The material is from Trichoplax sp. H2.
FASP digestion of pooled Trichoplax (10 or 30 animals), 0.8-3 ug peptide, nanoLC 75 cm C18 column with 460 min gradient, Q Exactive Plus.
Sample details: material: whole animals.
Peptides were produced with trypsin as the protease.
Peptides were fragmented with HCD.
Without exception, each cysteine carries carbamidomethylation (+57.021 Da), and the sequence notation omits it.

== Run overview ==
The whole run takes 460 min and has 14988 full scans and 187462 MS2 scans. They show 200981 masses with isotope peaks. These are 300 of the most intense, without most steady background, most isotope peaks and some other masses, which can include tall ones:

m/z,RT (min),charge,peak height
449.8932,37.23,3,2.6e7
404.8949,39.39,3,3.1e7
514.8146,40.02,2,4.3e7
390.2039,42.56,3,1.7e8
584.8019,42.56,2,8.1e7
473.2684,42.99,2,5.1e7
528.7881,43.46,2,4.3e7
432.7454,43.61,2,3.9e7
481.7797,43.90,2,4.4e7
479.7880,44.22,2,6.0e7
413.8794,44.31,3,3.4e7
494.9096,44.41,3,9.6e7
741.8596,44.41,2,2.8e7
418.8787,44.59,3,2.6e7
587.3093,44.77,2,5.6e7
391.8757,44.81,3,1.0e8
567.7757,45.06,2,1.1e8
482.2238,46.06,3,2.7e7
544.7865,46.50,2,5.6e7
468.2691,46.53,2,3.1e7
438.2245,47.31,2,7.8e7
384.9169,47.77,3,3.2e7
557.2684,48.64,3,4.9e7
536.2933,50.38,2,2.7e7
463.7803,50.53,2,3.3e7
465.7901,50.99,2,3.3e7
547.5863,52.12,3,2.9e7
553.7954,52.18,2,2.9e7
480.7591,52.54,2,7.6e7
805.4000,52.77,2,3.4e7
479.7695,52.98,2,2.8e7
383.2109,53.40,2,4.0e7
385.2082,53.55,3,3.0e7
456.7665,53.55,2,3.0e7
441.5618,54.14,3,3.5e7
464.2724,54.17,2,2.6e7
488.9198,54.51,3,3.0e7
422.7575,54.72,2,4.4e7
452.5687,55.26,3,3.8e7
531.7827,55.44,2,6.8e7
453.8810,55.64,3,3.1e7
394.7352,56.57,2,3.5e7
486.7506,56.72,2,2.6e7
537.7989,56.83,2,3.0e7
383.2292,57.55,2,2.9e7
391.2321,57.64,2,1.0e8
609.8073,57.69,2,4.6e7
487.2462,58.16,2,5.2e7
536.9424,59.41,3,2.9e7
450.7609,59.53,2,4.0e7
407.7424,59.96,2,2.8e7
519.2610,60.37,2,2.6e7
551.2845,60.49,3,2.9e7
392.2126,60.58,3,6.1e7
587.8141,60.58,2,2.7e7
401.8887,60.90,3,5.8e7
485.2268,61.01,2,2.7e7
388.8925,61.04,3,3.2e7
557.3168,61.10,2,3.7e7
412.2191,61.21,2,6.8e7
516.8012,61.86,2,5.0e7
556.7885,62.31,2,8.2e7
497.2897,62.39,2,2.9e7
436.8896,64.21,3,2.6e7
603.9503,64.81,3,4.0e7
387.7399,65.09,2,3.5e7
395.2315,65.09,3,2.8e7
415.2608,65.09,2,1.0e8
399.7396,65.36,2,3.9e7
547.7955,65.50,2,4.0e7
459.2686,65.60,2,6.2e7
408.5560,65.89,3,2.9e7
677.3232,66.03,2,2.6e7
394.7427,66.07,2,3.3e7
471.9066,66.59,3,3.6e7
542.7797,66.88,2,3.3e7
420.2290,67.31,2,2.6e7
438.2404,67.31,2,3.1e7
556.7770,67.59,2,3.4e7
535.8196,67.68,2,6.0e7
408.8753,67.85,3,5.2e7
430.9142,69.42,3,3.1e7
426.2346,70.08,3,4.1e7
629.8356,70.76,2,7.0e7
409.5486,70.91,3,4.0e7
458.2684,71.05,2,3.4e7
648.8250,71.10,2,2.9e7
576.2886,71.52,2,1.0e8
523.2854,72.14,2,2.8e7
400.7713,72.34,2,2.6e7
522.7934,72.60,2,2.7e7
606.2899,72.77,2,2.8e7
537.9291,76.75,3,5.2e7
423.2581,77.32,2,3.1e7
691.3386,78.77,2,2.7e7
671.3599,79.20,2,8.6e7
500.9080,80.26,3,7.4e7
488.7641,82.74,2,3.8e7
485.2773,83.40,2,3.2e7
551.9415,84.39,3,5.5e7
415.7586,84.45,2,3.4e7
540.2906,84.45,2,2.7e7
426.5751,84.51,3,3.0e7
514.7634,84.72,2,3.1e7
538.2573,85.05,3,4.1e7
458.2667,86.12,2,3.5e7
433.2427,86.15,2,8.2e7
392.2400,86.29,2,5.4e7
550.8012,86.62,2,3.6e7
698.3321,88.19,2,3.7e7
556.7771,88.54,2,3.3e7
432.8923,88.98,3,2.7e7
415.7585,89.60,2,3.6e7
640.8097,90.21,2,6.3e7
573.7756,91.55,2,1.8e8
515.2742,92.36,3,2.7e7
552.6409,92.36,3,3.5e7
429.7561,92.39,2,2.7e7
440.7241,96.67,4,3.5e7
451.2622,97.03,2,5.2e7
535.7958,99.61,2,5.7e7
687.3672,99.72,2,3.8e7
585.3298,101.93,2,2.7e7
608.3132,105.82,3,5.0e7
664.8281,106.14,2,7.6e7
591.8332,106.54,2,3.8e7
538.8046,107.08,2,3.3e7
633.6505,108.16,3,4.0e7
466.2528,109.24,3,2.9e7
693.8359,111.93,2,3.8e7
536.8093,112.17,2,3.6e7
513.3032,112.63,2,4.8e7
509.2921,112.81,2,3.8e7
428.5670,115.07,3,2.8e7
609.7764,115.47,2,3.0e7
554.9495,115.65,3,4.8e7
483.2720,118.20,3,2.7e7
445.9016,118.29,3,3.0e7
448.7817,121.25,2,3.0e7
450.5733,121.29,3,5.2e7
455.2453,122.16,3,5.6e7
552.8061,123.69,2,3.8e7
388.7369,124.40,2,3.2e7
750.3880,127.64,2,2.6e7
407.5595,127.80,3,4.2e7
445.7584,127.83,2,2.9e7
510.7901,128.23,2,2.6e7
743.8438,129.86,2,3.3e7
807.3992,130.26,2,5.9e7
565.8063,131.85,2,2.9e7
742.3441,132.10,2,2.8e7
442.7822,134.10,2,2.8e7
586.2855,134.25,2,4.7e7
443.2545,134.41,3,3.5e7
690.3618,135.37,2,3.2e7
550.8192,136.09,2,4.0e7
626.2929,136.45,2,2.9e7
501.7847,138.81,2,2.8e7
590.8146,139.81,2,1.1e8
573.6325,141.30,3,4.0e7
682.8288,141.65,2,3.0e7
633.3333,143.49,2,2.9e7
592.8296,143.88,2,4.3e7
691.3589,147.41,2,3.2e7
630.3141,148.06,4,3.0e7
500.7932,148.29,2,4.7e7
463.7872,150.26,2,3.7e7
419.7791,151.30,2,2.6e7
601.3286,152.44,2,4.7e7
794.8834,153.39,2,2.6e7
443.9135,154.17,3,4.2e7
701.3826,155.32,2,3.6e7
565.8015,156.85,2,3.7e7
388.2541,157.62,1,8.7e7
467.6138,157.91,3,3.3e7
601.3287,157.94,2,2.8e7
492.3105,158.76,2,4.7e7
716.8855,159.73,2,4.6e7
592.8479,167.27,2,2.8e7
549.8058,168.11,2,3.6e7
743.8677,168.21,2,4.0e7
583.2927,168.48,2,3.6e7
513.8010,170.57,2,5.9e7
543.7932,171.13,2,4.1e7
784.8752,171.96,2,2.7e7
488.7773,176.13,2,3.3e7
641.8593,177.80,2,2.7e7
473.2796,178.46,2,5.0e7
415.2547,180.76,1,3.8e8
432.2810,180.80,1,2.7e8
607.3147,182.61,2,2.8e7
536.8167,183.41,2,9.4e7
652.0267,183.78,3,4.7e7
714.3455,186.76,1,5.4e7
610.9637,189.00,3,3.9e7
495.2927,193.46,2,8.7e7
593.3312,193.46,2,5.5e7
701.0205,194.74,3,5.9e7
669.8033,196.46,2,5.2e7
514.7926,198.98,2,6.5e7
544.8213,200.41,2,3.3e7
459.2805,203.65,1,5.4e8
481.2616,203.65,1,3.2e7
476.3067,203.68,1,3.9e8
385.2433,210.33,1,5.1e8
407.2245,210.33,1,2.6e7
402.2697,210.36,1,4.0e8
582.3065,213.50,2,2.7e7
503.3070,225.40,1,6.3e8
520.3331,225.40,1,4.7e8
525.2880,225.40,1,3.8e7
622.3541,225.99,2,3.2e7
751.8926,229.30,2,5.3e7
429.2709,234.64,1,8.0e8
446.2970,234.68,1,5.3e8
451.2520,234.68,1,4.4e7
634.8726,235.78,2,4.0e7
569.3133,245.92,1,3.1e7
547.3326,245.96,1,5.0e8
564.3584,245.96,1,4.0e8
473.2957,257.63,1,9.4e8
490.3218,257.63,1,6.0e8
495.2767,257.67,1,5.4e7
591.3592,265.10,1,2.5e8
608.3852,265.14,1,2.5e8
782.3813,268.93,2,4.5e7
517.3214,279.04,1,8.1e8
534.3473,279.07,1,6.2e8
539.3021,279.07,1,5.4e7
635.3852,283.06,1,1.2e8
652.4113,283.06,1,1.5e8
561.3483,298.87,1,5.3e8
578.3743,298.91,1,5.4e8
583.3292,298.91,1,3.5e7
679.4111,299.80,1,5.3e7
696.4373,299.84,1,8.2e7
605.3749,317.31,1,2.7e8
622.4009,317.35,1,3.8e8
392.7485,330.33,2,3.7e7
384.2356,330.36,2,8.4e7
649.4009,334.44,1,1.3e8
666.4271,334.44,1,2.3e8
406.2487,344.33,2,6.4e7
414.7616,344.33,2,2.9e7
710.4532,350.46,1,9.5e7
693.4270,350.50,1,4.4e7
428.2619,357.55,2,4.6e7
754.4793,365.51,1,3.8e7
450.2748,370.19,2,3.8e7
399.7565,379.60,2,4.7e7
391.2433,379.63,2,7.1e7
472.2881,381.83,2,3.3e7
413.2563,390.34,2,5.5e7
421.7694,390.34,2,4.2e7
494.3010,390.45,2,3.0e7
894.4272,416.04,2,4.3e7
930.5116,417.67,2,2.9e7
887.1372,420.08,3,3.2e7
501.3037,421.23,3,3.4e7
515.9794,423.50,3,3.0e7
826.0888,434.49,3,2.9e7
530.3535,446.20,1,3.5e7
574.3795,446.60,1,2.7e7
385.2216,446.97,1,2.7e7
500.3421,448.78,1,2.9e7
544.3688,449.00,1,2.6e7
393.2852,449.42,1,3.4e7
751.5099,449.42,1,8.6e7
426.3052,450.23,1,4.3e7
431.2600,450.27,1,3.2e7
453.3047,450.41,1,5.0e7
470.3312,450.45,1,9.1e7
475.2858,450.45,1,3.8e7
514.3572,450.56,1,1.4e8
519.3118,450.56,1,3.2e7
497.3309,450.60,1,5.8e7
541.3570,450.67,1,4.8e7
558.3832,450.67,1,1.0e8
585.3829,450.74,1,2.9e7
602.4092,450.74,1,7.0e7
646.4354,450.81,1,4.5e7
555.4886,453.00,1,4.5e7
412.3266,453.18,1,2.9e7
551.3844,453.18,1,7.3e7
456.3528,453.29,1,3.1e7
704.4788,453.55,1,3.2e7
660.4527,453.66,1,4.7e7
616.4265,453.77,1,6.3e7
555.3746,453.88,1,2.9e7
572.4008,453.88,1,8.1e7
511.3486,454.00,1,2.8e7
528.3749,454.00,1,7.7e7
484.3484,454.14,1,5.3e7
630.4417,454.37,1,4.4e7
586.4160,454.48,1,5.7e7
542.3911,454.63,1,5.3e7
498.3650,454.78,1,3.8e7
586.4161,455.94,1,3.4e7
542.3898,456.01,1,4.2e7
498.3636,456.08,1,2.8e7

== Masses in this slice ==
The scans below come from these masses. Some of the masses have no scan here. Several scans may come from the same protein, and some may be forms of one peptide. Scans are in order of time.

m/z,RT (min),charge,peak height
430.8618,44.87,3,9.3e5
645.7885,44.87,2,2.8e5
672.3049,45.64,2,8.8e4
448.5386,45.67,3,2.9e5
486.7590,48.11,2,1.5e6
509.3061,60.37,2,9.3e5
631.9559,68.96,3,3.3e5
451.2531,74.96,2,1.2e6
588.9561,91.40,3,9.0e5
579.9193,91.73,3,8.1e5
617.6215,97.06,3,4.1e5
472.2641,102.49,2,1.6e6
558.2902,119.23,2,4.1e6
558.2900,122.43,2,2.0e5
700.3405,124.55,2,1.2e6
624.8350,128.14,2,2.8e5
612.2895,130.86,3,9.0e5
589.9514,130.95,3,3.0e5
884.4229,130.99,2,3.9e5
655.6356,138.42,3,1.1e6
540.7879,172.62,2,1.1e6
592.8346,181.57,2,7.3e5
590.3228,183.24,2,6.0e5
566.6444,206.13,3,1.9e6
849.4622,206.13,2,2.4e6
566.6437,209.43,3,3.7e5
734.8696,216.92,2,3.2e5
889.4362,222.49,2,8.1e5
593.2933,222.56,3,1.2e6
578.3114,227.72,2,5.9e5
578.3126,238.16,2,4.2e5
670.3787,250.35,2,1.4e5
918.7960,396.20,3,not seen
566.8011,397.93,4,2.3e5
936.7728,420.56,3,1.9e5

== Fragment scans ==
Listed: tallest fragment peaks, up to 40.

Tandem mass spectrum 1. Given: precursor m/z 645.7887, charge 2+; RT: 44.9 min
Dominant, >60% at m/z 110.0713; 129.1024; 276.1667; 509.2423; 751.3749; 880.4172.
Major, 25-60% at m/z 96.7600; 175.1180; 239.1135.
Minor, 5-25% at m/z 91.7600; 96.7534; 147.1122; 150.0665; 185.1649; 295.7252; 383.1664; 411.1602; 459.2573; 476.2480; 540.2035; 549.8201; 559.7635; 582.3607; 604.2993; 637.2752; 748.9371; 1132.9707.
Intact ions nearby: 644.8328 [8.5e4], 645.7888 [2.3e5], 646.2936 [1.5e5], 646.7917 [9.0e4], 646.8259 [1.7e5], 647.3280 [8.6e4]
Fragment ions:
175.1180 → y1
276.1667 → y2
476.2480 → y4
604.2993 → y5
751.3749 → y6
880.4172 → y7
509.2423 → y8²⁺
559.7635 → y9²⁺
411.1602 → b4
540.2035 → b5
383.1664 → a4
637.2752 → precursor-NH3²⁺
239.1135 → internal TH
110.0713 → immonium H
Best candidate: GDTHEFQAETR
Match confidence: very high

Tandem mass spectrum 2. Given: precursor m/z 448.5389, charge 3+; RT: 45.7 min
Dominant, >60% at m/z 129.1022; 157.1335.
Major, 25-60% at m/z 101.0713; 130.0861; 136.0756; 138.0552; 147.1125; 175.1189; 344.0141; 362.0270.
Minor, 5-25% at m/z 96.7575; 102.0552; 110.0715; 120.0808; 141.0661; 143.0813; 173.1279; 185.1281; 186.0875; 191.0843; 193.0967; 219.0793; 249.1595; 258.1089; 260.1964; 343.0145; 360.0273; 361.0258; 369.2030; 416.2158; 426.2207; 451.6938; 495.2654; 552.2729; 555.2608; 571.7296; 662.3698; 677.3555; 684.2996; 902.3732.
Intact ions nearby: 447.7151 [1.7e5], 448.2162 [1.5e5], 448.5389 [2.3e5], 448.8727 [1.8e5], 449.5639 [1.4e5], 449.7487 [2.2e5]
Fragment ions:
175.1189 → y1
426.2207 → y3
555.2608 → y4
684.2996 → y5
902.3732 → y7
451.6938 → y7²⁺
185.1281 → b2
571.7296 → y9-NH3²⁺
157.1335 → a2
101.0713 → immonium Q
102.0552 → immonium E
110.0715 → immonium H
Best candidate: ALQESMEENHR
Match confidence: very high

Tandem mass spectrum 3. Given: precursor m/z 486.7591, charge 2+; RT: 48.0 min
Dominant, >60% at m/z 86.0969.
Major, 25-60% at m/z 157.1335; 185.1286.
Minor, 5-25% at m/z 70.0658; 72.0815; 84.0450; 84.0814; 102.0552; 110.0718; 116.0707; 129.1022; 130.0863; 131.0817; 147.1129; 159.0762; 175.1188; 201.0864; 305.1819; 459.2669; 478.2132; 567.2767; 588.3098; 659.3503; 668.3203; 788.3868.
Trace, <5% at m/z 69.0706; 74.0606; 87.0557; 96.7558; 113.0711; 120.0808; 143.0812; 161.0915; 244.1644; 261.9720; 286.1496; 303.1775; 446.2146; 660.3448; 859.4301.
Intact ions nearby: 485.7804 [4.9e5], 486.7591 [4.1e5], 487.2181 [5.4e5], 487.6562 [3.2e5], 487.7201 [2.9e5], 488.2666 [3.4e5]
Fragment ions:
175.1188 → y1
303.1775 → y2
459.2669 → y4
588.3098 → y5
659.3503 → y6
788.3868 → y7
859.4301 → y8
185.1286 → b2
286.1496 → y2-NH3
157.1335 → a2
201.0864 → internal AE
72.0815 → immonium V
84.0450 → immonium E-H2O
86.0969 → immonium L/I
102.0552 → immonium E
Best candidate: IAEAEGVQR
Match confidence: very high

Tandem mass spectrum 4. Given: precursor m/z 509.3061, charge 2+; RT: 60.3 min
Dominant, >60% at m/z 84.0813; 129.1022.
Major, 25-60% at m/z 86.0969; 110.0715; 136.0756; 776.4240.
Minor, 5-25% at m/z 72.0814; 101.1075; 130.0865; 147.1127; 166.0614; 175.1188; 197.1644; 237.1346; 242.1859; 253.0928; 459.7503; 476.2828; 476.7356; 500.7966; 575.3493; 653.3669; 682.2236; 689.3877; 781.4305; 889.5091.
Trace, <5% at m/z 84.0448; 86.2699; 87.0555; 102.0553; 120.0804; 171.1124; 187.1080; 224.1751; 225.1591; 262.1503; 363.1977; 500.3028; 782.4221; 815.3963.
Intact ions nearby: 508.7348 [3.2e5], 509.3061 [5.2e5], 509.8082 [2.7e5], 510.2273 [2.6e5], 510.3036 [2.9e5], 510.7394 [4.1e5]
Fragment ions:
175.1188 → y1
262.1503 → y2
363.1977 → y3
476.2828 → y4
575.3493 → y5
689.3877 → y6
776.4240 → y7
889.5091 → y8
242.1859 → b2
224.1751 → b2-H2O
225.1591 → b2-NH3
101.1075 → a1
500.3028 → precursor-H2O²⁺
500.7966 → precursor-NH3²⁺
72.0814 → immonium V
84.0813 → immonium K-NH3
86.0969 → immonium L/I
87.0555 → immonium N
Best candidate: KLSNVLTSR
Match confidence: very high

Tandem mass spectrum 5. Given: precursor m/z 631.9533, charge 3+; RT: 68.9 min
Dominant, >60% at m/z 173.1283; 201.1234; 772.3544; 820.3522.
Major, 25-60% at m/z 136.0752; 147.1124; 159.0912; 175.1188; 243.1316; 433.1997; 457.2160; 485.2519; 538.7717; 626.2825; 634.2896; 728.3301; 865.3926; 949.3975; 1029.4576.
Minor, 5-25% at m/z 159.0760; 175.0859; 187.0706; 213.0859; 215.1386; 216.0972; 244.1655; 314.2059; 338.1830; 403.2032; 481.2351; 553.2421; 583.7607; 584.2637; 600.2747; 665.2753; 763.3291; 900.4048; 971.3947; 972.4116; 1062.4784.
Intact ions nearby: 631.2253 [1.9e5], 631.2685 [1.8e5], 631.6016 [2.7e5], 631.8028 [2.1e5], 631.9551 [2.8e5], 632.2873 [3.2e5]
Fragment ions:
175.1188 → y1
338.1830 → y2
485.2519 → y3
243.1316 → y3²⁺
600.2747 → y4
728.3301 → y5
865.3926 → y6
433.1997 → y6²⁺
457.2160 → b4
772.3544 → b7
900.4048 → b8
1029.4576 → b9
583.7607 → b10²⁺
553.2421 → y8-NH3²⁺
626.2825 → precursor-NH3³⁺
173.1283 → internal IS-CO
201.1234 → internal IS
136.0752 → immonium Y
584.2637 → b10²⁺ 13C
Best candidate: RANDISDQEHQDFYR
Match confidence: very high

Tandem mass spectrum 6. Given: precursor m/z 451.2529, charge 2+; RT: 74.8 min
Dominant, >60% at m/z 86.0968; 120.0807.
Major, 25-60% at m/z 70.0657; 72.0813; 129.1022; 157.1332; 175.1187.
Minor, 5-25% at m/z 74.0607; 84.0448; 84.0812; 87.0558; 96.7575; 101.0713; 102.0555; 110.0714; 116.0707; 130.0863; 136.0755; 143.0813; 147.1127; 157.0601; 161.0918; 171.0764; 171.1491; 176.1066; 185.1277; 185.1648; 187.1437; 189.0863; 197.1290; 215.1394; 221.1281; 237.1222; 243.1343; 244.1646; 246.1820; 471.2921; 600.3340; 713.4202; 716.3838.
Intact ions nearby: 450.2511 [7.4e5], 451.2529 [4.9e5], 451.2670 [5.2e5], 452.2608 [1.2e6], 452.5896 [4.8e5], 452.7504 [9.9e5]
Fragment ions:
147.1127 → y1
244.1646 → y2
471.2921 → y4
600.3340 → y5
713.4202 → y6
189.0863 → b2
129.1022 → y1-H2O
130.0863 → y1-NH3
171.0764 → b2-H2O
161.0918 → a2
70.0657 → immonium P
74.0607 → immonium T
84.0448 → immonium E-H2O
84.0812 → immonium K-NH3
86.0968 → immonium L/I
87.0558 → immonium N
102.0555 → immonium E
Best candidate: STLEINPK
Match confidence: very high

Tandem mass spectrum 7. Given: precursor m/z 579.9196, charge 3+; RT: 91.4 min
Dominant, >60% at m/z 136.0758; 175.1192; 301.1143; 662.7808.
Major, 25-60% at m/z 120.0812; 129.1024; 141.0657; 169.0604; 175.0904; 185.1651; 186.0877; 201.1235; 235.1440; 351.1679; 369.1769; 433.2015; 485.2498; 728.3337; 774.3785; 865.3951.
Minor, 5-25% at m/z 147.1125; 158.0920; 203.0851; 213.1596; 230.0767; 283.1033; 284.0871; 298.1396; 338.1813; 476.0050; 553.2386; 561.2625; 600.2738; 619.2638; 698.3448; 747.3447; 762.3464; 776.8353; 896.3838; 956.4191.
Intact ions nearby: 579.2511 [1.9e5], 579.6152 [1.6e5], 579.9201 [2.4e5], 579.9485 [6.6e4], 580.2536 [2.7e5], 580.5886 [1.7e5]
Relative to scan 5, this peptide measures about 156.10 Da lighter. The peaks in common include that scan's y1, y2, y3, y4, y5, y6 and y6²⁺. Shifted by that mass: scan 5's b4 to 301.1143 (b3 here).
Fragment ions:
175.1192 → y1
338.1813 → y2
485.2498 → y3
600.2738 → y4
728.3337 → y5
865.3951 → y6
433.2015 → y6²⁺
619.2638 → y9²⁺
662.7808 → y10²⁺
776.8353 → y12²⁺
186.0877 → b2
301.1143 → b3
553.2386 → y8-NH3²⁺
169.0604 → b2-NH3
283.1033 → b3-H2O
284.0871 → b3-NH3
158.0920 → a2
201.1235 → internal IS
230.0767 → internal ND
120.0812 → immonium F
136.0758 → immonium Y
Best candidate: ANDISDQEHQDFYR
Match confidence: very high

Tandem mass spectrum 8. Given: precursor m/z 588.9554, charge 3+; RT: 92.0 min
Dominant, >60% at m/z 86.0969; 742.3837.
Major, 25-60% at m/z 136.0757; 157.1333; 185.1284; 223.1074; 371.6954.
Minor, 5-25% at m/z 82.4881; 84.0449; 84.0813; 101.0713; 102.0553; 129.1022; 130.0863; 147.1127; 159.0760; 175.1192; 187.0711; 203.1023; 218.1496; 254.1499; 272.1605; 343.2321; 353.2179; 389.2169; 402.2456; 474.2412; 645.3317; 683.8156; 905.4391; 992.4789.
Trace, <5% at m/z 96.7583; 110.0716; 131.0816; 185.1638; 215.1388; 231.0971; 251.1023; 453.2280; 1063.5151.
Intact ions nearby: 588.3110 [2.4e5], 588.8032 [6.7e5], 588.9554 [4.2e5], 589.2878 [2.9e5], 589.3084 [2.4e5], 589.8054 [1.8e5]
Fragment ions:
147.1127 → y1
218.1496 → y2
683.8156 → y13²⁺
187.0711 → b2
129.1022 → y1-H2O
130.0863 → y1-NH3
102.0553 → a1
159.0760 → a2
272.1605 → a3
84.0449 → immonium E-H2O
84.0813 → immonium K-NH3
86.0969 → immonium L/I
Best candidate: EGLVSADDSSTKEDIAK
Match confidence: high
Another precursor seems to contribute: LASYPNENLR/2 at m/z 588.80, with y1 175.1192, b2 185.1284, y3 402.2456, y5 645.3317, y6 742.3837, y8 992.4789, y9 1063.5151

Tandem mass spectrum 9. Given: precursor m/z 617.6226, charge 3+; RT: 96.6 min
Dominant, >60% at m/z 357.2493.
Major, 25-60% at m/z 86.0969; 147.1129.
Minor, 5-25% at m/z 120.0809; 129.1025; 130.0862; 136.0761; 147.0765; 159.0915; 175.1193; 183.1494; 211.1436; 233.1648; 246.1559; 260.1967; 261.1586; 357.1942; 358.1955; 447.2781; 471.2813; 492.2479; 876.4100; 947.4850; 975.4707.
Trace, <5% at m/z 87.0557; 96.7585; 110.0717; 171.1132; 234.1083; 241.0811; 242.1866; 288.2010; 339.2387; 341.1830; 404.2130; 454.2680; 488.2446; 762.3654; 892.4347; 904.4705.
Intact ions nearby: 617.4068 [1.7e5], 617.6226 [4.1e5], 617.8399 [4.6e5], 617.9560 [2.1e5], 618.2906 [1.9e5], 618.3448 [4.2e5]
Fragment ions:
147.1129 → y1
492.2479 → y4
892.4347 → y8
129.1025 → y1-H2O
130.0862 → y1-NH3
241.0811 → b2-H2O
Best candidate: EEDATDKVAPTAMPTM[+15.9949]K
Match confidence: low
Not ruled out: EEDATDKVAPTAM[+15.9949]PTMK [very low]
The site of the modification is ambiguous.

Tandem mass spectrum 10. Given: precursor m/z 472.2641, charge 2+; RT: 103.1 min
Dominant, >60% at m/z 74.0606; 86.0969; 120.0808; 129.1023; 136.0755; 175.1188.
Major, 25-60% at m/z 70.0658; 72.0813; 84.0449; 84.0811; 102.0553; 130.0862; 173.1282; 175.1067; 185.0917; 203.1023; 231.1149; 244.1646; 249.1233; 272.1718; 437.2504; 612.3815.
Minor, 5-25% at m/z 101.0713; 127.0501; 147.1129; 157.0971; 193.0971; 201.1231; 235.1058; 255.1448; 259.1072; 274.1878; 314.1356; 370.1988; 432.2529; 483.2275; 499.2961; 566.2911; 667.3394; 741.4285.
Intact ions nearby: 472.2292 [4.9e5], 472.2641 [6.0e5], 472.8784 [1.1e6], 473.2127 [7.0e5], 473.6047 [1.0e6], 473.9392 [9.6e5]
Fragment ions:
175.1188 → y1
272.1718 → y2
499.2961 → y4
612.3815 → y5
741.4285 → y6
203.1023 → b2
255.1448 → y2-NH3
185.0917 → b2-H2O
314.1356 → b3-H2O
74.0606 → a1
175.1067 → a2
70.0658 → immonium P
84.0449 → immonium E-H2O
86.0969 → immonium L/I
102.0553 → immonium E
Best candidate: TTEINIPR
Match confidence: very high

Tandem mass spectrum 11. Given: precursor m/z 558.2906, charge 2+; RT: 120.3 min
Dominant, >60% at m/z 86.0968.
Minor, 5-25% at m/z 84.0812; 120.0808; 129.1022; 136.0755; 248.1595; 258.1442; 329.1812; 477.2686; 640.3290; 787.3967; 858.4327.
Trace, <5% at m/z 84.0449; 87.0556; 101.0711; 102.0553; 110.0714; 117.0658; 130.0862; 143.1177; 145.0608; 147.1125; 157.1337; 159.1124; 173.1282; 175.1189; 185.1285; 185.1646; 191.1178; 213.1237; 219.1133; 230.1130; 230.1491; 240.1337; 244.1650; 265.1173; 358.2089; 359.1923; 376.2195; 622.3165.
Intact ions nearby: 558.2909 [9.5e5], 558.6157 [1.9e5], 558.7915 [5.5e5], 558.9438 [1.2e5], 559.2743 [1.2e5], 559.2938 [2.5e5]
Fragment ions:
147.1125 → y1
248.1595 → y2
376.2195 → y3
477.2686 → y4
640.3290 → y5
787.3967 → y6
858.4327 → y7
145.0608 → b2
258.1442 → b3
329.1812 → b4
129.1022 → y1-H2O
130.0862 → y1-NH3
358.2089 → y3-H2O
359.1923 → y3-NH3
622.3165 → y5-H2O
240.1337 → b3-H2O
117.0658 → a2
230.1491 → a3
157.1337 → internal IA-CO
185.1285 → internal IA
191.1178 → internal AF-CO
219.1133 → internal AF
230.1130 → internal TQ
265.1173 → internal YT
84.0449 → immonium Q-NH3
84.0812 → immonium K-NH3
86.0968 → immonium L/I
101.0711 → immonium Q
120.0808 → immonium F
136.0755 → immonium Y
Best candidate: SGIAFYTQTK
Match confidence: very high

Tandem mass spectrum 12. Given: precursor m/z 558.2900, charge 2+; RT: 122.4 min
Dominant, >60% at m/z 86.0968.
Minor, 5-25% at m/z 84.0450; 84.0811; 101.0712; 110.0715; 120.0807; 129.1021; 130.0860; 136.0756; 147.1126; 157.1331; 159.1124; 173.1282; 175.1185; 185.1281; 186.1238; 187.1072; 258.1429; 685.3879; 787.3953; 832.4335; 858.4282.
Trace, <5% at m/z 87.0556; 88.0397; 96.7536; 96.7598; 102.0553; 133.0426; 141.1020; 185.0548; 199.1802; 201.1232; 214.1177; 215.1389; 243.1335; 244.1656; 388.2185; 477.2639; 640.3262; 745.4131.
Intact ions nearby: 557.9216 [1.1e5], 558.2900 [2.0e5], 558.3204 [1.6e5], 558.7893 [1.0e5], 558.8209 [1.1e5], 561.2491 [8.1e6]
Same precursor as scan 11, but 2 min later. The peaks in common include scan 11's b3, y1, y4, y5, y6 and y7.
Fragment ions:
147.1126 → y1
477.2639 → y4
640.3262 → y5
787.3953 → y6
858.4282 → y7
258.1429 → b3
129.1021 → y1-H2O
130.0860 → y1-NH3
157.1331 → internal IA-CO
185.1281 → internal IA
84.0450 → immonium Q-NH3
84.0811 → immonium K-NH3
86.0968 → immonium L/I
101.0712 → immonium Q
120.0807 → immonium F
136.0756 → immonium Y
Best candidate: SGIAFYTQTK
Match confidence: very high

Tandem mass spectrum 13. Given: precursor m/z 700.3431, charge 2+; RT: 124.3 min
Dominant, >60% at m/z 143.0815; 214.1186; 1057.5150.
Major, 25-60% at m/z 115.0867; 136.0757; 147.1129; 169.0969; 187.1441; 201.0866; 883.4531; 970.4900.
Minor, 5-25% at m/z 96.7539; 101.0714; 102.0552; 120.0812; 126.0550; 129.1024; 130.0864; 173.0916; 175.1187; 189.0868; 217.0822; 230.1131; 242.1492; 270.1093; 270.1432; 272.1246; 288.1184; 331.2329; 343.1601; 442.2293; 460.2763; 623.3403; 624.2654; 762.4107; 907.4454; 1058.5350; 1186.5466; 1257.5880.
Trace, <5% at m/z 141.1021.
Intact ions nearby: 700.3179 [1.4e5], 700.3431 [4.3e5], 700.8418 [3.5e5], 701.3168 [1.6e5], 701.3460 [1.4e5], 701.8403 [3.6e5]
Fragment ions:
147.1129 → y1
331.2329 → y3
460.2763 → y4
623.3403 → y5
883.4531 → y7
442.2293 → y7²⁺
970.4900 → y8
1057.5150 → y9
1186.5466 → y10
1257.5880 → y11
143.0815 → b2
214.1186 → b3
343.1601 → b4
129.1024 → y1-H2O
130.0864 → y1-NH3
115.0867 → a2
173.0916 → internal AE-CO
189.0868 → internal ES-CO
201.0866 → internal AE
217.0822 → internal ES
270.1093 → internal AES-H2O
272.1246 → internal AAE
288.1184 → internal AES
624.2654 → internal PYYEA
102.0552 → immonium E
136.0757 → immonium Y
Best candidate: AAAESSPYYEALK
Match confidence: very high

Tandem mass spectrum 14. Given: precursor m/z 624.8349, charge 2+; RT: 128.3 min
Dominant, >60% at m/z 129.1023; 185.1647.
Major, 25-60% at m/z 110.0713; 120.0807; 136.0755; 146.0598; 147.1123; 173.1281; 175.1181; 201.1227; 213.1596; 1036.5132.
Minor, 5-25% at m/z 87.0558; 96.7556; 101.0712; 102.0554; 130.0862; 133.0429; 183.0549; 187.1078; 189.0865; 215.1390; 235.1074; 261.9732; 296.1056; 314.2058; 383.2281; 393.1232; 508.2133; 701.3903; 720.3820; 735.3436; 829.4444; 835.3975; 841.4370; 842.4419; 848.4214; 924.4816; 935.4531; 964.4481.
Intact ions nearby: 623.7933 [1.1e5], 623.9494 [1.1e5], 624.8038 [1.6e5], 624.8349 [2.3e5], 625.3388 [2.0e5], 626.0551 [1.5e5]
Fragment ions:
147.1123 → y1
508.2133 → y4
735.3436 → y6
848.4214 → y7
935.4531 → y8
1036.5132 → y9
213.1596 → b2
314.2058 → b3
129.1023 → y1-H2O
130.0862 → y1-NH3
383.2281 → b4-H2O
185.1647 → a2
87.0558 → immonium N
133.0429 → immonium C(cam)
Best candidate: VITSINLSCNK
Match confidence: very high

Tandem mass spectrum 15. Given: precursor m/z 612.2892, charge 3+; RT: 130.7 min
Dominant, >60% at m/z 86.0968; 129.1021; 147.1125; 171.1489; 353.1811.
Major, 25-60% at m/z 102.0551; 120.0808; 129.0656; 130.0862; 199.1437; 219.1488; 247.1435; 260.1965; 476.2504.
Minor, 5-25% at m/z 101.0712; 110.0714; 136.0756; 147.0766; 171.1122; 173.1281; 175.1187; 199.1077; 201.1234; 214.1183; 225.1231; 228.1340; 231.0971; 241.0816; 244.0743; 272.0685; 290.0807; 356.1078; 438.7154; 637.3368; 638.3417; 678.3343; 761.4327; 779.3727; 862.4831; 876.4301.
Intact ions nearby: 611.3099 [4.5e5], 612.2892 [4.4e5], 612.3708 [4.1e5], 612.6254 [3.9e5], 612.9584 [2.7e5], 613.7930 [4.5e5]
Fragment ions:
147.1125 → y1
476.2504 → y4
678.3343 → y6
779.3727 → y7
876.4301 → y8
438.7154 → y8²⁺
129.1021 → y1-H2O
130.0862 → y1-NH3
241.0816 → b2-H2O
356.1078 → b3-H2O
102.0551 → a1
231.0971 → a2
Best candidate: EEDATDKVAPTAMPTMK
Match confidence: high

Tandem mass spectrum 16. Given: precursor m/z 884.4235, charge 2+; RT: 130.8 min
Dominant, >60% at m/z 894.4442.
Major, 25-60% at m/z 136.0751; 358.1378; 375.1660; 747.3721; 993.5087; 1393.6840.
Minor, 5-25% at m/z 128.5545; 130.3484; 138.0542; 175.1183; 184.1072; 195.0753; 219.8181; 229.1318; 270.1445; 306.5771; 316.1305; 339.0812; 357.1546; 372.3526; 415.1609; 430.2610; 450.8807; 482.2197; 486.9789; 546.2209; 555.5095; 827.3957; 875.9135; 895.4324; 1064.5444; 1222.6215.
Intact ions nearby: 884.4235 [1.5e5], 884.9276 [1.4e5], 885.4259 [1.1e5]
Fragment ions:
175.1183 → y1
747.3721 → y8
894.4442 → y9
993.5087 → y10
1064.5444 → y11
1222.6215 → y13
1393.6840 → y15
827.3957 → y17²⁺
375.1660 → b3
546.2209 → b5
229.1318 → y2-NH3
195.0753 → b2-NH3
357.1546 → b3-H2O
358.1378 → b3-NH3
415.1609 → b4-NH3
184.1072 → a2
875.9135 → precursor-NH3²⁺
136.0751 → immonium Y
Best candidate: NPYGNGTAVFTNSGAAAR
Match confidence: high

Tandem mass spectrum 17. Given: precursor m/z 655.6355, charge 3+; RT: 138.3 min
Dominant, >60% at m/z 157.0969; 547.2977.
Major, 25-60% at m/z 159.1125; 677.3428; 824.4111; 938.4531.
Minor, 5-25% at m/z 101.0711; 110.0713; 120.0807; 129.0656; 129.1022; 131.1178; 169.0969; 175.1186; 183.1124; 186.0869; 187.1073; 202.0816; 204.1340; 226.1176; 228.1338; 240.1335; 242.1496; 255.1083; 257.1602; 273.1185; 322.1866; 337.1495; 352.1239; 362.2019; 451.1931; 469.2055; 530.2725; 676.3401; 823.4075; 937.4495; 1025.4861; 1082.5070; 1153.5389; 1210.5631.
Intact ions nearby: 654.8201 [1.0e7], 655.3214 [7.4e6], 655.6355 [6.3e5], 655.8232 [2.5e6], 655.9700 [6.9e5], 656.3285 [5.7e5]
Fragment ions:
204.1340 → y2
362.2019 → y4
187.1073 → b2
129.1022 → y1-H2O
169.0969 → b2-H2O
159.1125 → a2
101.0711 → immonium Q
110.0713 → immonium H
Best candidate: SVLQDSPSYHWTSDGTGK
Match confidence: low
Another precursor seems to contribute: VGAGSNFEPQFR/2 at m/z 654.82, with b2 157.0969, y1 175.1186, b3 228.1338, y2 322.1866, y4 547.2977, y5 676.3401, y6 823.4075, y7 937.4495

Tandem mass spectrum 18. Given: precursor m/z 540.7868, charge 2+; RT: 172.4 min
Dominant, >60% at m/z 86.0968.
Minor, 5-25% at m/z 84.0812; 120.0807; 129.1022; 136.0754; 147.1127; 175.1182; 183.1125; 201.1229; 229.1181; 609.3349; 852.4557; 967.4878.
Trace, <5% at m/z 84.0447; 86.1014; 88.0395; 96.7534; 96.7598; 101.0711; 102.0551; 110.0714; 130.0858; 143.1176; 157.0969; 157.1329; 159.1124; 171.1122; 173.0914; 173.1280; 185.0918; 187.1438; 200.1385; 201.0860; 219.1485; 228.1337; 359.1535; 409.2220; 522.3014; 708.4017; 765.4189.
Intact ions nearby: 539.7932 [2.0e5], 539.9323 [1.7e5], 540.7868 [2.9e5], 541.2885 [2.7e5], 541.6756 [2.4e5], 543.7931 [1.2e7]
Fragment ions:
175.1182 → y1
409.2220 → y3
522.3014 → y4
609.3349 → y5
708.4017 → y6
765.4189 → y7
852.4557 → y8
967.4878 → y9
229.1181 → b2
201.1229 → a2
129.1022 → internal GV-CO
157.0969 → internal GV
359.1535 → internal DSGV
86.0968 → immonium L/I
88.0395 → immonium D
120.0807 → immonium F
Best candidate: IDSGVSLFSR
Match confidence: very high

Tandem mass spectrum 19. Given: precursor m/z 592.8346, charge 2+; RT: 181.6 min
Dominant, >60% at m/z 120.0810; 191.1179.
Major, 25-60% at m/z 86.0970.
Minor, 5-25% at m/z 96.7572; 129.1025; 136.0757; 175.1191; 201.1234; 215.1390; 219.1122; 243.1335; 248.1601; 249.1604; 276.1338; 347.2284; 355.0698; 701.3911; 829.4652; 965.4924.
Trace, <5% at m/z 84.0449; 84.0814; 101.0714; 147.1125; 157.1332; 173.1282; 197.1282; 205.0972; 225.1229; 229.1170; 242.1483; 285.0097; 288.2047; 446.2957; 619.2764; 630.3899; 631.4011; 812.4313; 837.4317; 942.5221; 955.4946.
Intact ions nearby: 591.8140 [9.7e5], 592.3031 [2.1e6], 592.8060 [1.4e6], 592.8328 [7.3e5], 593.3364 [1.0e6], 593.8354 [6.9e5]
Fragment ions:
175.1191 → y1
288.2047 → y2
701.3911 → y6
829.4652 → y7
942.5221 → y8
243.1335 → b2
812.4313 → y7-NH3
225.1229 → b2-H2O
215.1390 → a2
84.0449 → immonium E-H2O
86.0970 → immonium L/I
101.0714 → immonium Q
Best candidate: ELLQDNALIR
Match confidence: very high
Another precursor seems to contribute: AFGADEFVVTK/2 at m/z 592.30, with y1 147.1125, b2 219.1122, y2 248.1601, b3 276.1338, y3 347.2284, y4 446.2957, y7 837.4317, y9 965.4924

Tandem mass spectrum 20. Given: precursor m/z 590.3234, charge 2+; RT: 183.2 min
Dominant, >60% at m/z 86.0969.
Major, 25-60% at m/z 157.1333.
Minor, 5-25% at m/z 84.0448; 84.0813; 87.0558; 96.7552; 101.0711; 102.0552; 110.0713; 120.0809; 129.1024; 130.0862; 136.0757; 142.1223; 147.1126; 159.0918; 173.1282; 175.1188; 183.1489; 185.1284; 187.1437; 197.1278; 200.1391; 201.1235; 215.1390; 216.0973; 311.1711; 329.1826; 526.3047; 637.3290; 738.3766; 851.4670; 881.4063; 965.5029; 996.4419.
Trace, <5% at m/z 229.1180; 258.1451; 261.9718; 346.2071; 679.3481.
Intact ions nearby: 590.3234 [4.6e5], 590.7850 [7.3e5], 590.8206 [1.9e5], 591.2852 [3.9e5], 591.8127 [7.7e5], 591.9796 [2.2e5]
Fragment ions:
175.1188 → y1
637.3290 → y5
738.3766 → y6
851.4670 → y7
965.5029 → y8
215.1390 → b2
329.1826 → b3
197.1278 → b2-H2O
311.1711 → b3-H2O
187.1437 → a2
201.1235 → internal ID-CO
216.0973 → internal TN
229.1180 → internal ID
86.0969 → immonium L/I
87.0558 → immonium N
136.0757 → immonium Y
Best candidate: LTNLTAYIDR
Match confidence: very high

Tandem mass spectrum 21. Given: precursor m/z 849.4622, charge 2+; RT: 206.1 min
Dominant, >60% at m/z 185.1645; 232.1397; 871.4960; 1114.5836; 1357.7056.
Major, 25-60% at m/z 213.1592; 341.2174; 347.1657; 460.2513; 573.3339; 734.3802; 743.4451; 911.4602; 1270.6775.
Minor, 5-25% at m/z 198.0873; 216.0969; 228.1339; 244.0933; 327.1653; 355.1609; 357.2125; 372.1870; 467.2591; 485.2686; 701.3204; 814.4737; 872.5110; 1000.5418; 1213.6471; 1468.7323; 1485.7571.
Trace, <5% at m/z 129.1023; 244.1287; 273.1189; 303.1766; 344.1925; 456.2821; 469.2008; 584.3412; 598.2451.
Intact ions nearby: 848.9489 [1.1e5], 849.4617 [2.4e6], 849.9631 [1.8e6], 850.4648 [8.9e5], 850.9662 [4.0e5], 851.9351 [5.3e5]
Fragment ions:
232.1397 → y2
347.1657 → y3
460.2513 → y4
573.3339 → y5
743.4451 → y7
814.4737 → y8
871.4960 → y9
1000.5418 → y10
1114.5836 → y11
1213.6471 → y12
1270.6775 → y13
1357.7056 → y14
1485.7571 → y15
213.1592 → b2
341.2174 → b3
485.2686 → b5
584.3412 → b6
1468.7323 → y15-NH3
734.3802 → y15-H2O²⁺
467.2591 → b5-H2O
185.1645 → a2
198.0873 → internal QS-H2O
216.0969 → internal QS
228.1339 → internal VQ
244.0933 → internal NE
244.1287 → internal SGV
273.1189 → internal QSG
372.1870 → internal VQSG
Best candidate: LVQSGVNEGAGLILDGR
Match confidence: very high

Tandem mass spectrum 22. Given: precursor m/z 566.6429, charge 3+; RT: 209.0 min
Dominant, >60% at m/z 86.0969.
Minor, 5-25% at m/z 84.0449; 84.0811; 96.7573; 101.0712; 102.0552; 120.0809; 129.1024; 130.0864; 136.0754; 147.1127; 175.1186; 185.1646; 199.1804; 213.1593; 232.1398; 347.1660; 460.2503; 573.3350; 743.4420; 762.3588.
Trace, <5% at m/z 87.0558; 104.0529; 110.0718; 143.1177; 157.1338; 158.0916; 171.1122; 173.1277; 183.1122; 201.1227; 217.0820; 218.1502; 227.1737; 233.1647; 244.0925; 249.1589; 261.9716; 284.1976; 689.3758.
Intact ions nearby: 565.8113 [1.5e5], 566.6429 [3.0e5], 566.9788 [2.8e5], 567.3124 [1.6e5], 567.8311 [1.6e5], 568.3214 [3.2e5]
Same neutral mass as scan 21, in a different charge state, but 3 min later. The peaks in common include that scan's b2, y2, y3, y4, y5 and y7.
Fragment ions:
175.1186 → y1
232.1398 → y2
347.1660 → y3
460.2503 → y4
573.3350 → y5
743.4420 → y7
213.1593 → b2
158.0916 → y1-NH3
185.1646 → a2
143.1177 → internal GL-CO
171.1122 → internal GL
199.1804 → internal LI-CO
227.1737 → internal LI
244.0925 → internal NE
284.1976 → internal GLI
84.0449 → immonium E-H2O
86.0969 → immonium L/I
87.0558 → immonium N
101.0712 → immonium Q
102.0552 → immonium E
Best candidate: LVQSGVNEGAGLILDGR
Match confidence: high

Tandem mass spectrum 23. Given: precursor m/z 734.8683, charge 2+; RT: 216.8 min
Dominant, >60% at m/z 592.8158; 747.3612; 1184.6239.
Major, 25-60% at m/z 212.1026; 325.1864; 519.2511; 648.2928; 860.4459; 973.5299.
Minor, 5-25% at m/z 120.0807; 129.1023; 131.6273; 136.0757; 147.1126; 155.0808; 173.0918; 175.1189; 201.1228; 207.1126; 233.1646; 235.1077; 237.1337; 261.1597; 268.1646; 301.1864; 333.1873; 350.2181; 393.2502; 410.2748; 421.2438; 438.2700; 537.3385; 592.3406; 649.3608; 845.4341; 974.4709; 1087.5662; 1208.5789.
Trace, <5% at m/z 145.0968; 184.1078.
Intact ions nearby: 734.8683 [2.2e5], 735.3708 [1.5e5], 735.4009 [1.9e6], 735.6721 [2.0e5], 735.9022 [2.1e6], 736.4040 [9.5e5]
Fragment ions:
147.1126 → y1
301.1864 → y3
845.4341 → y8
974.4709 → y9
1208.5789 → y11
261.1597 → b2
129.1023 → y1-H2O
233.1646 → a2
120.0807 → immonium F
Best candidate: LFSFESSLQEPGK
Match confidence: high

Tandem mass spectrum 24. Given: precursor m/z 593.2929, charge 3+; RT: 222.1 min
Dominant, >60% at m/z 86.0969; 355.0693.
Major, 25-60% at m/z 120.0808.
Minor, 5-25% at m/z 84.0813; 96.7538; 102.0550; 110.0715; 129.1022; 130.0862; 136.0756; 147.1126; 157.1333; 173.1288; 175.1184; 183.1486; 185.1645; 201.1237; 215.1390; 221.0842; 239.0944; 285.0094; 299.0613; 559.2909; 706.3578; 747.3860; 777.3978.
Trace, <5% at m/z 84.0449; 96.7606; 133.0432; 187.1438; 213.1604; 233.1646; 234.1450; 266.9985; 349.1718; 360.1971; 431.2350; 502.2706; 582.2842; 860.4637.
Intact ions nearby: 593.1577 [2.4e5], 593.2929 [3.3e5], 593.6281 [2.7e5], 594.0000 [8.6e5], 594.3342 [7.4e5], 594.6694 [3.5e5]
Fragment ions:
175.1184 → y1
360.1971 → y3
431.2350 → y4
502.2706 → y5
559.2909 → y6
706.3578 → y7
777.3978 → y8
582.2842 → b6-H2O
102.0550 → a1
187.1438 → internal TL-CO
215.1390 → internal TL
84.0449 → immonium E-H2O
86.0969 → immonium L/I
120.0808 → immonium F
133.0432 → immonium C(cam)
Best candidate: EATLNALCGAAFGAAGQR
Match confidence: high

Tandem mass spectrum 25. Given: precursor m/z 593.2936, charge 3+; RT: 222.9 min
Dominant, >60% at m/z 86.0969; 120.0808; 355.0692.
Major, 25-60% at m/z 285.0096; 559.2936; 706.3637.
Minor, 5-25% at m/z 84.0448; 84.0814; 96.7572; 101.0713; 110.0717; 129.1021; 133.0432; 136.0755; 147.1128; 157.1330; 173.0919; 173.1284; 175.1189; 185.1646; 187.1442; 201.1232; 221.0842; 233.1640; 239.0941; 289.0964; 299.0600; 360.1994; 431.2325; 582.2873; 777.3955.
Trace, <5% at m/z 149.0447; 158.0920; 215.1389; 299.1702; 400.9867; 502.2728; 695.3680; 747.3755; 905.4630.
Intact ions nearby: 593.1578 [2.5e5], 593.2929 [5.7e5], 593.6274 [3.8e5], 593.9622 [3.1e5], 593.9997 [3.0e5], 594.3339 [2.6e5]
The same precursor as scan 24. The peaks in common include that scan's y1, y3, y4, y5, y6, y7 and y8.
Fragment ions:
175.1189 → y1
360.1994 → y3
431.2325 → y4
502.2728 → y5
559.2936 → y6
706.3637 → y7
777.3955 → y8
905.4630 → y10
158.0920 → y1-NH3
582.2873 → b6-H2O
695.3680 → b7-H2O
173.0919 → a2
187.1442 → internal TL-CO
215.1389 → internal TL
289.0964 → internal CGA
299.1702 → internal LNA
84.0448 → immonium E-H2O
86.0969 → immonium L/I
101.0713 → immonium Q
120.0808 → immonium F
133.0432 → immonium C(cam)
Best candidate: EATLNALCGAAFGAAGQR
Match confidence: high

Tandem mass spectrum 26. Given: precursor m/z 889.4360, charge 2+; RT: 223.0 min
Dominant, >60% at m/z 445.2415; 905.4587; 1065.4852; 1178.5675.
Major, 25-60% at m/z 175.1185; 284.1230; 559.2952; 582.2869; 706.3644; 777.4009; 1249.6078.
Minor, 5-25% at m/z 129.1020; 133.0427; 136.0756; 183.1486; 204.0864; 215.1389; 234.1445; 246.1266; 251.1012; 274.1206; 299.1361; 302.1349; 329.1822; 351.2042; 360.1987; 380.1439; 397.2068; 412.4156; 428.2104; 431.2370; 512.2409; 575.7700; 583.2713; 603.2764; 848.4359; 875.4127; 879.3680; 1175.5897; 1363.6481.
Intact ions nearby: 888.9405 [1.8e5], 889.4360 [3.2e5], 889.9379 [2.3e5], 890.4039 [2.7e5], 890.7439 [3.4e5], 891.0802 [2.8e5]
Same neutral mass as scan 24, in a different charge state. Recurring here: scan 24's y1, y3, y4, y6, y7 and y8.
Fragment ions:
175.1185 → y1
360.1987 → y3
431.2370 → y4
559.2952 → y6
706.3644 → y7
777.4009 → y8
848.4359 → y9
905.4587 → y10
1065.4852 → y11
1178.5675 → y12
1249.6078 → y13
1363.6481 → y14
302.1349 → b3
284.1230 → b3-H2O
397.2068 → b4-H2O
512.2409 → b5-NH3
582.2869 → b6-H2O
583.2713 → b6-NH3
215.1389 → internal TL
246.1266 → internal LC-CO
274.1206 → internal LC
329.1822 → internal TLN
133.0427 → immonium C(cam)
Best candidate: EATLNALCGAAFGAAGQR
Match confidence: very high

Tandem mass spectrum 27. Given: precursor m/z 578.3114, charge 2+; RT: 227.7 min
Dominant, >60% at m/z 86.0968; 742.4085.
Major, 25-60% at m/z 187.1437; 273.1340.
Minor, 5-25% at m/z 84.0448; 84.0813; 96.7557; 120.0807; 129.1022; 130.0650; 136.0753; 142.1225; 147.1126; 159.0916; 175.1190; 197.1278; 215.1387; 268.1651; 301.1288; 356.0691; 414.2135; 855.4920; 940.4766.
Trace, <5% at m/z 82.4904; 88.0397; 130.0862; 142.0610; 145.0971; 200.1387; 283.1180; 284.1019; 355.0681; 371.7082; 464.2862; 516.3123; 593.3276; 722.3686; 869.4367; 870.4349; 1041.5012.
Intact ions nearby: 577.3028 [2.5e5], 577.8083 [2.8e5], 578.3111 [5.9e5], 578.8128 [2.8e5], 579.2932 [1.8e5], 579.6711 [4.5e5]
Fragment ions:
175.1190 → y1
516.3123 → y4
742.4085 → y6
371.7082 → y6²⁺
855.4920 → y7
301.1288 → b2
414.2135 → b3
283.1180 → b2-H2O
284.1019 → b2-NH3
273.1340 → a2
84.0448 → immonium E-H2O
86.0968 → immonium L/I
159.0916 → immonium W
Best candidate: NWIPELVER
Match confidence: very high
Another precursor seems to contribute: ITAFEEGFLK/2 at m/z 577.81, with y1 147.1126, b2 215.1387, y4 464.2862, y5 593.3276, y6 722.3686, y7 869.4367, y8 940.4766

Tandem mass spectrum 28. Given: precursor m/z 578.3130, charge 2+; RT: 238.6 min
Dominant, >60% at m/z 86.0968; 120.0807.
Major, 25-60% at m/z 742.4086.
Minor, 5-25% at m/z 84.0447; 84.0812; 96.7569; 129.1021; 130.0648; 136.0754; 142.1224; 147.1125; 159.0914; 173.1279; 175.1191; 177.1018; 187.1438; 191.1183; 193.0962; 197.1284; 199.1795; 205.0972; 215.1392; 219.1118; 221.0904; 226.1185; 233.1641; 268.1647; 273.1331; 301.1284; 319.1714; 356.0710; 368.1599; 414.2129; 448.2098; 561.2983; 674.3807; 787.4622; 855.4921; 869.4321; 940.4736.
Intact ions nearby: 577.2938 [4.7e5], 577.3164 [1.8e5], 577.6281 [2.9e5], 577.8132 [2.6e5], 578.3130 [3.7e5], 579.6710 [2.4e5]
Same precursor as scan 27, but 11 min later. The peaks in common include scan 27's b2, b3, y1, y6 and y7.
Fragment ions:
175.1191 → y1
742.4086 → y6
855.4921 → y7
301.1284 → b2
414.2129 → b3
273.1331 → a2
84.0447 → immonium E-H2O
86.0968 → immonium L/I
159.0914 → immonium W
Best candidate: NWIPELVER
Match confidence: moderate
Not ruled out: GYFLLIESGR as its M+1 isotope [very low]
More than one peptide fits the precursor and some of the fragments.

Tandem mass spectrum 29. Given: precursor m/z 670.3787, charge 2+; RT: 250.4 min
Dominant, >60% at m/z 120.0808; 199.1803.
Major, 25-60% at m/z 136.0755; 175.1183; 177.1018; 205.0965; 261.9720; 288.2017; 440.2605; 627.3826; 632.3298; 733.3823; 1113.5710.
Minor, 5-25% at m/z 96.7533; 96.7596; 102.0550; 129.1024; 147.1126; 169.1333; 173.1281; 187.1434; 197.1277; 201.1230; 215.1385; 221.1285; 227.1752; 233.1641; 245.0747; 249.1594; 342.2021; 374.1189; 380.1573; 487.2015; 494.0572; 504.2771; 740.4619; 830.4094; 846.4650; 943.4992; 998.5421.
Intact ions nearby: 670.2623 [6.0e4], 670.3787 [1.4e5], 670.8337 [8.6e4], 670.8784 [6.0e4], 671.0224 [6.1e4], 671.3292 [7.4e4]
Fragment ions:
175.1183 → y1
288.2017 → y2
627.3826 → y5
740.4619 → y6
998.5421 → y8
1113.5710 → y9
227.1752 → b2
342.2021 → b3
199.1803 → a2
374.1189 → internal DEE
487.2015 → internal IDEE
102.0550 → immonium E
Best candidate: IIDEELPLEIR
Match confidence: very high

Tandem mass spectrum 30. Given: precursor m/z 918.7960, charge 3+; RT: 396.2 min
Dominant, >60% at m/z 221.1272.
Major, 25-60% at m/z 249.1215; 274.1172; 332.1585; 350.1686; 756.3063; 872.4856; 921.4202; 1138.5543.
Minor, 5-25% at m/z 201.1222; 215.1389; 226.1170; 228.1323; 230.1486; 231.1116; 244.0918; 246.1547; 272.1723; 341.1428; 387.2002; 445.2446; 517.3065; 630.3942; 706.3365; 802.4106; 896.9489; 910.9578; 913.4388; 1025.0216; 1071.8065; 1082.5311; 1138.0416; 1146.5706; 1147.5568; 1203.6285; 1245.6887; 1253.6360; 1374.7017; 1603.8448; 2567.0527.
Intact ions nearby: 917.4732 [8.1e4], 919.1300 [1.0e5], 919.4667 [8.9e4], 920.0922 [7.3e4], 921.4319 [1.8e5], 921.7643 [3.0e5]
Fragment ions:
246.1547 → y2
517.3065 → y5
630.3942 → y6
872.4856 → y8
1374.7017 → y12
1603.8448 → y14
802.4106 → y14²⁺
1025.0216 → y19²⁺
1082.5311 → y20²⁺
1146.5706 → y21²⁺
1253.6360 → y23²⁺
249.1215 → b2
350.1686 → b3
706.3365 → b6
1138.0416 → y21-NH3²⁺
231.1116 → b2-H2O
332.1585 → b3-H2O
445.2446 → b4-H2O
221.1272 → a2
215.1389 → internal TI
228.1323 → internal NL
230.1486 → internal TK
244.0918 → internal QD
Best candidate: TFTIQDTGVGMTKEEMIQNLGTIAR
Match confidence: high

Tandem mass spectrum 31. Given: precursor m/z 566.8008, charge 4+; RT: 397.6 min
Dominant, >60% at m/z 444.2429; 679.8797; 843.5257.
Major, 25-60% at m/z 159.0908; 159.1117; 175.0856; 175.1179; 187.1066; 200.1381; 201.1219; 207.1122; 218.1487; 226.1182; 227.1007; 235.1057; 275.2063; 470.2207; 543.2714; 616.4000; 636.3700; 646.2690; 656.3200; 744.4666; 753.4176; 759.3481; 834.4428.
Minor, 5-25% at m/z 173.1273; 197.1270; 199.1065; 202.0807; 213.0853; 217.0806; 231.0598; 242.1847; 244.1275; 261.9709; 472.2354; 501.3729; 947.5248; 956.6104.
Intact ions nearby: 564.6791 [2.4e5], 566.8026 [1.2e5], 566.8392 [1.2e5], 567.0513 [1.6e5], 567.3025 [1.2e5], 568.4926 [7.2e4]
Fragment ions:
275.2063 → y2
501.3729 → y4
616.4000 → y5
843.5257 → y7
956.6104 → y8
636.3700 → y11²⁺
679.8797 → y12²⁺
753.4176 → y13²⁺
242.1847 → b2
472.2354 → b4
543.2714 → b5
759.3481 → b7
646.2690 → b12-NH3²⁺
444.2429 → a4
202.0807 → internal SN
207.1122 → internal FS-CO
217.0806 → internal TD
231.0598 → internal DD
235.1057 → internal FS
244.1275 → internal KD
Best candidate: LKDDATDFSSNNIVQDLIKK
Match confidence: very high

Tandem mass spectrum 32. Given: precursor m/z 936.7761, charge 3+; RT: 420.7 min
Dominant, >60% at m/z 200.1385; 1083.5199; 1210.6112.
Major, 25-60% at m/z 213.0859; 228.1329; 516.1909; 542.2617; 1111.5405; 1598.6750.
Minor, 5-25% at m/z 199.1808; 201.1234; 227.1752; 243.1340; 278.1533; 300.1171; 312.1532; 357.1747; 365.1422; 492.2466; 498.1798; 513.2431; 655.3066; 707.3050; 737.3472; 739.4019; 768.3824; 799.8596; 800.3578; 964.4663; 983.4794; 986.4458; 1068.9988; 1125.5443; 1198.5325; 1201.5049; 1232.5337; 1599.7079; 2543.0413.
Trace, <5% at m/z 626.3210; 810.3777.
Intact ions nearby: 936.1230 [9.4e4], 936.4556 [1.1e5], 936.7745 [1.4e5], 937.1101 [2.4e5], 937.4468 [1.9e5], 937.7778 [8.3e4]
Fragment ions:
278.1533 → y2
492.2466 → y4
655.3066 → y5
768.3824 → y6
1083.5199 → y9
542.2617 → y9²⁺
1198.5325 → y10
799.8596 → y14²⁺
228.1329 → b2
357.1747 → b3
964.4663 → b8
1111.5405 → b9
1210.6112 → b10
810.3777 → b7-NH3
1068.9988 → b19-NH3²⁺
200.1385 → a2
199.1808 → internal LI-CO
213.0859 → internal PD
227.1752 → internal LI
243.1340 → internal LE
300.1171 → internal PDS
312.1532 → internal VPD
513.2431 → internal EHFV
516.1909 → internal PDSTD
707.3050 → internal PSMLYD
800.3578 → y14²⁺ 13C
Best candidate: NLEDLIEHFVPDSTDPSMLYDVMK
Match confidence: high

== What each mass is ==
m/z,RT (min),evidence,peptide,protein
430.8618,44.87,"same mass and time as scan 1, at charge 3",GDTHEFQAETR,"Heat shock protein 75 kDa, mitochondrial (B3RX84)"
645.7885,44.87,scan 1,GDTHEFQAETR,"Heat shock protein 75 kDa, mitochondrial (B3RX84)"
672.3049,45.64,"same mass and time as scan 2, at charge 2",ALQESMEENHR,T-complex-associated-testis-expressed 1 (B3S841)
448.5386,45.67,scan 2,ALQESMEENHR,T-complex-associated-testis-expressed 1 (B3S841)
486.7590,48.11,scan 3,IAEAEGVQR,"Heat shock protein 75 kDa, mitochondrial (B3RX84)"
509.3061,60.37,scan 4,KLSNVLTSR,"Heat shock protein 75 kDa, mitochondrial (B3RX84)"
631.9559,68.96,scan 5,RANDISDQEHQDFYR,"Heat shock protein 75 kDa, mitochondrial (B3RX84)"
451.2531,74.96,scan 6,STLEINPK,"Heat shock protein 75 kDa, mitochondrial (B3RX84)"
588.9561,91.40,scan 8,EGLVSADDSSTKEDIAK,"Heat shock protein 75 kDa, mitochondrial (B3RX84)"
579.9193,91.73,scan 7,ANDISDQEHQDFYR,"Heat shock protein 75 kDa, mitochondrial (B3RX84)"
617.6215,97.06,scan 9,EEDATDKVAPTAMPTM[+15.9949]K (uncertain),"methylmalonate-semialdehyde dehydrogenase (CoA acylating) (B3RL88), if the peptide is right"
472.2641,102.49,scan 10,TTEINIPR,"Heat shock protein 75 kDa, mitochondrial (B3RX84)"
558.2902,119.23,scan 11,SGIAFYTQTK,methylmalonate-semialdehyde dehydrogenase (CoA acylating) (B3RL88)
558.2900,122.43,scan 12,SGIAFYTQTK,methylmalonate-semialdehyde dehydrogenase (CoA acylating) (B3RL88)
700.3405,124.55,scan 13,AAAESSPYYEALK,"Heat shock protein 75 kDa, mitochondrial (B3RX84)"
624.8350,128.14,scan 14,VITSINLSCNK,T-complex-associated-testis-expressed 1 (B3S841)
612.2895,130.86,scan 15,EEDATDKVAPTAMPTMK,methylmalonate-semialdehyde dehydrogenase (CoA acylating) (B3RL88)
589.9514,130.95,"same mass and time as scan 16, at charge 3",NPYGNGTAVFTNSGAAAR,methylmalonate-semialdehyde dehydrogenase (CoA acylating) (B3RL88)
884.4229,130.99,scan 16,NPYGNGTAVFTNSGAAAR,methylmalonate-semialdehyde dehydrogenase (CoA acylating) (B3RL88)
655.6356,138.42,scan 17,SVLQDSPSYHWTSDGTGK (uncertain),"Heat shock protein 75 kDa, mitochondrial (B3RX84), if the peptide is right"
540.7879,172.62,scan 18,IDSGVSLFSR,"Heat shock protein 75 kDa, mitochondrial (B3RX84)"
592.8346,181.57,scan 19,ELLQDNALIR,"Heat shock protein 75 kDa, mitochondrial (B3RX84)"
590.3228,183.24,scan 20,LTNLTAYIDR,"Heat shock protein 75 kDa, mitochondrial (B3RX84)"
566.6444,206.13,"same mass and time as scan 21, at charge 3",LVQSGVNEGAGLILDGR,methylmalonate-semialdehyde dehydrogenase (CoA acylating) (B3RL88)
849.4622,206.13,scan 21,LVQSGVNEGAGLILDGR,methylmalonate-semialdehyde dehydrogenase (CoA acylating) (B3RL88)
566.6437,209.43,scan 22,LVQSGVNEGAGLILDGR,methylmalonate-semialdehyde dehydrogenase (CoA acylating) (B3RL88)
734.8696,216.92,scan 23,LFSFESSLQEPGK,"Heat shock protein 75 kDa, mitochondrial (B3RX84)"
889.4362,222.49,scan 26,EATLNALCGAAFGAAGQR,methylmalonate-semialdehyde dehydrogenase (CoA acylating) (B3RL88)
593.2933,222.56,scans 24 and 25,EATLNALCGAAFGAAGQR,methylmalonate-semialdehyde dehydrogenase (CoA acylating) (B3RL88)
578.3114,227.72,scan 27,NWIPELVER,methylmalonate-semialdehyde dehydrogenase (CoA acylating) (B3RL88)
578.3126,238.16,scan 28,NWIPELVER (uncertain),"methylmalonate-semialdehyde dehydrogenase (CoA acylating) (B3RL88), if the peptide is right"
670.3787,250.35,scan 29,IIDEELPLEIR,"Heat shock protein 75 kDa, mitochondrial (B3RX84)"
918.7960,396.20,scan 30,TFTIQDTGVGMTKEEMIQNLGTIAR,"Heat shock protein 75 kDa, mitochondrial (B3RX84)"
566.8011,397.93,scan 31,LKDDATDFSSNNIVQDLIKK,"Heat shock protein 75 kDa, mitochondrial (B3RX84)"
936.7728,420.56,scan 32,NLEDLIEHFVPDSTDPSMLYDVMK,T-complex-associated-testis-expressed 1 (B3S841)

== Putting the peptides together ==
- Scans 1, 3, 4, 5, 6, 7, 8, 10, 13, 18, 19, 20, 23, 29, 30 and 31: 16 peptides of Heat shock protein 75 kDa, mitochondrial (TRIADDRAFT_25786, B3RX84, Trichoplax adhaerens). These scans cover residues 8-18, 60-70, 79-103, 169-177, 185-204, 230-244, 288-297, 332-350, 379-418, 435-447, 587-594 and 600-607 of its 661 residues. Scan 17 may belong here too.
- Scans 2, 14 and 32: 3 peptides of T-complex-associated-testis-expressed 1 (TRIADDRAFT_50874, B3S841, Trichoplax adhaerens). These scans cover residues 108-131, 366-376 and 384-394 of its 429 residues.
- Scans 11, 12, 15, 16, 21, 22, 24, 25, 26 and 27: 6 peptides of methylmalonate-semialdehyde dehydrogenase (CoA acylating) (TRIADDRAFT_36962, B3RL88, Trichoplax adhaerens). These scans cover residues 272-289, 304-312, 343-359, 414-431, 474-483 and 491-507 of its 507 residues. Scans 9 and 28 may belong here too.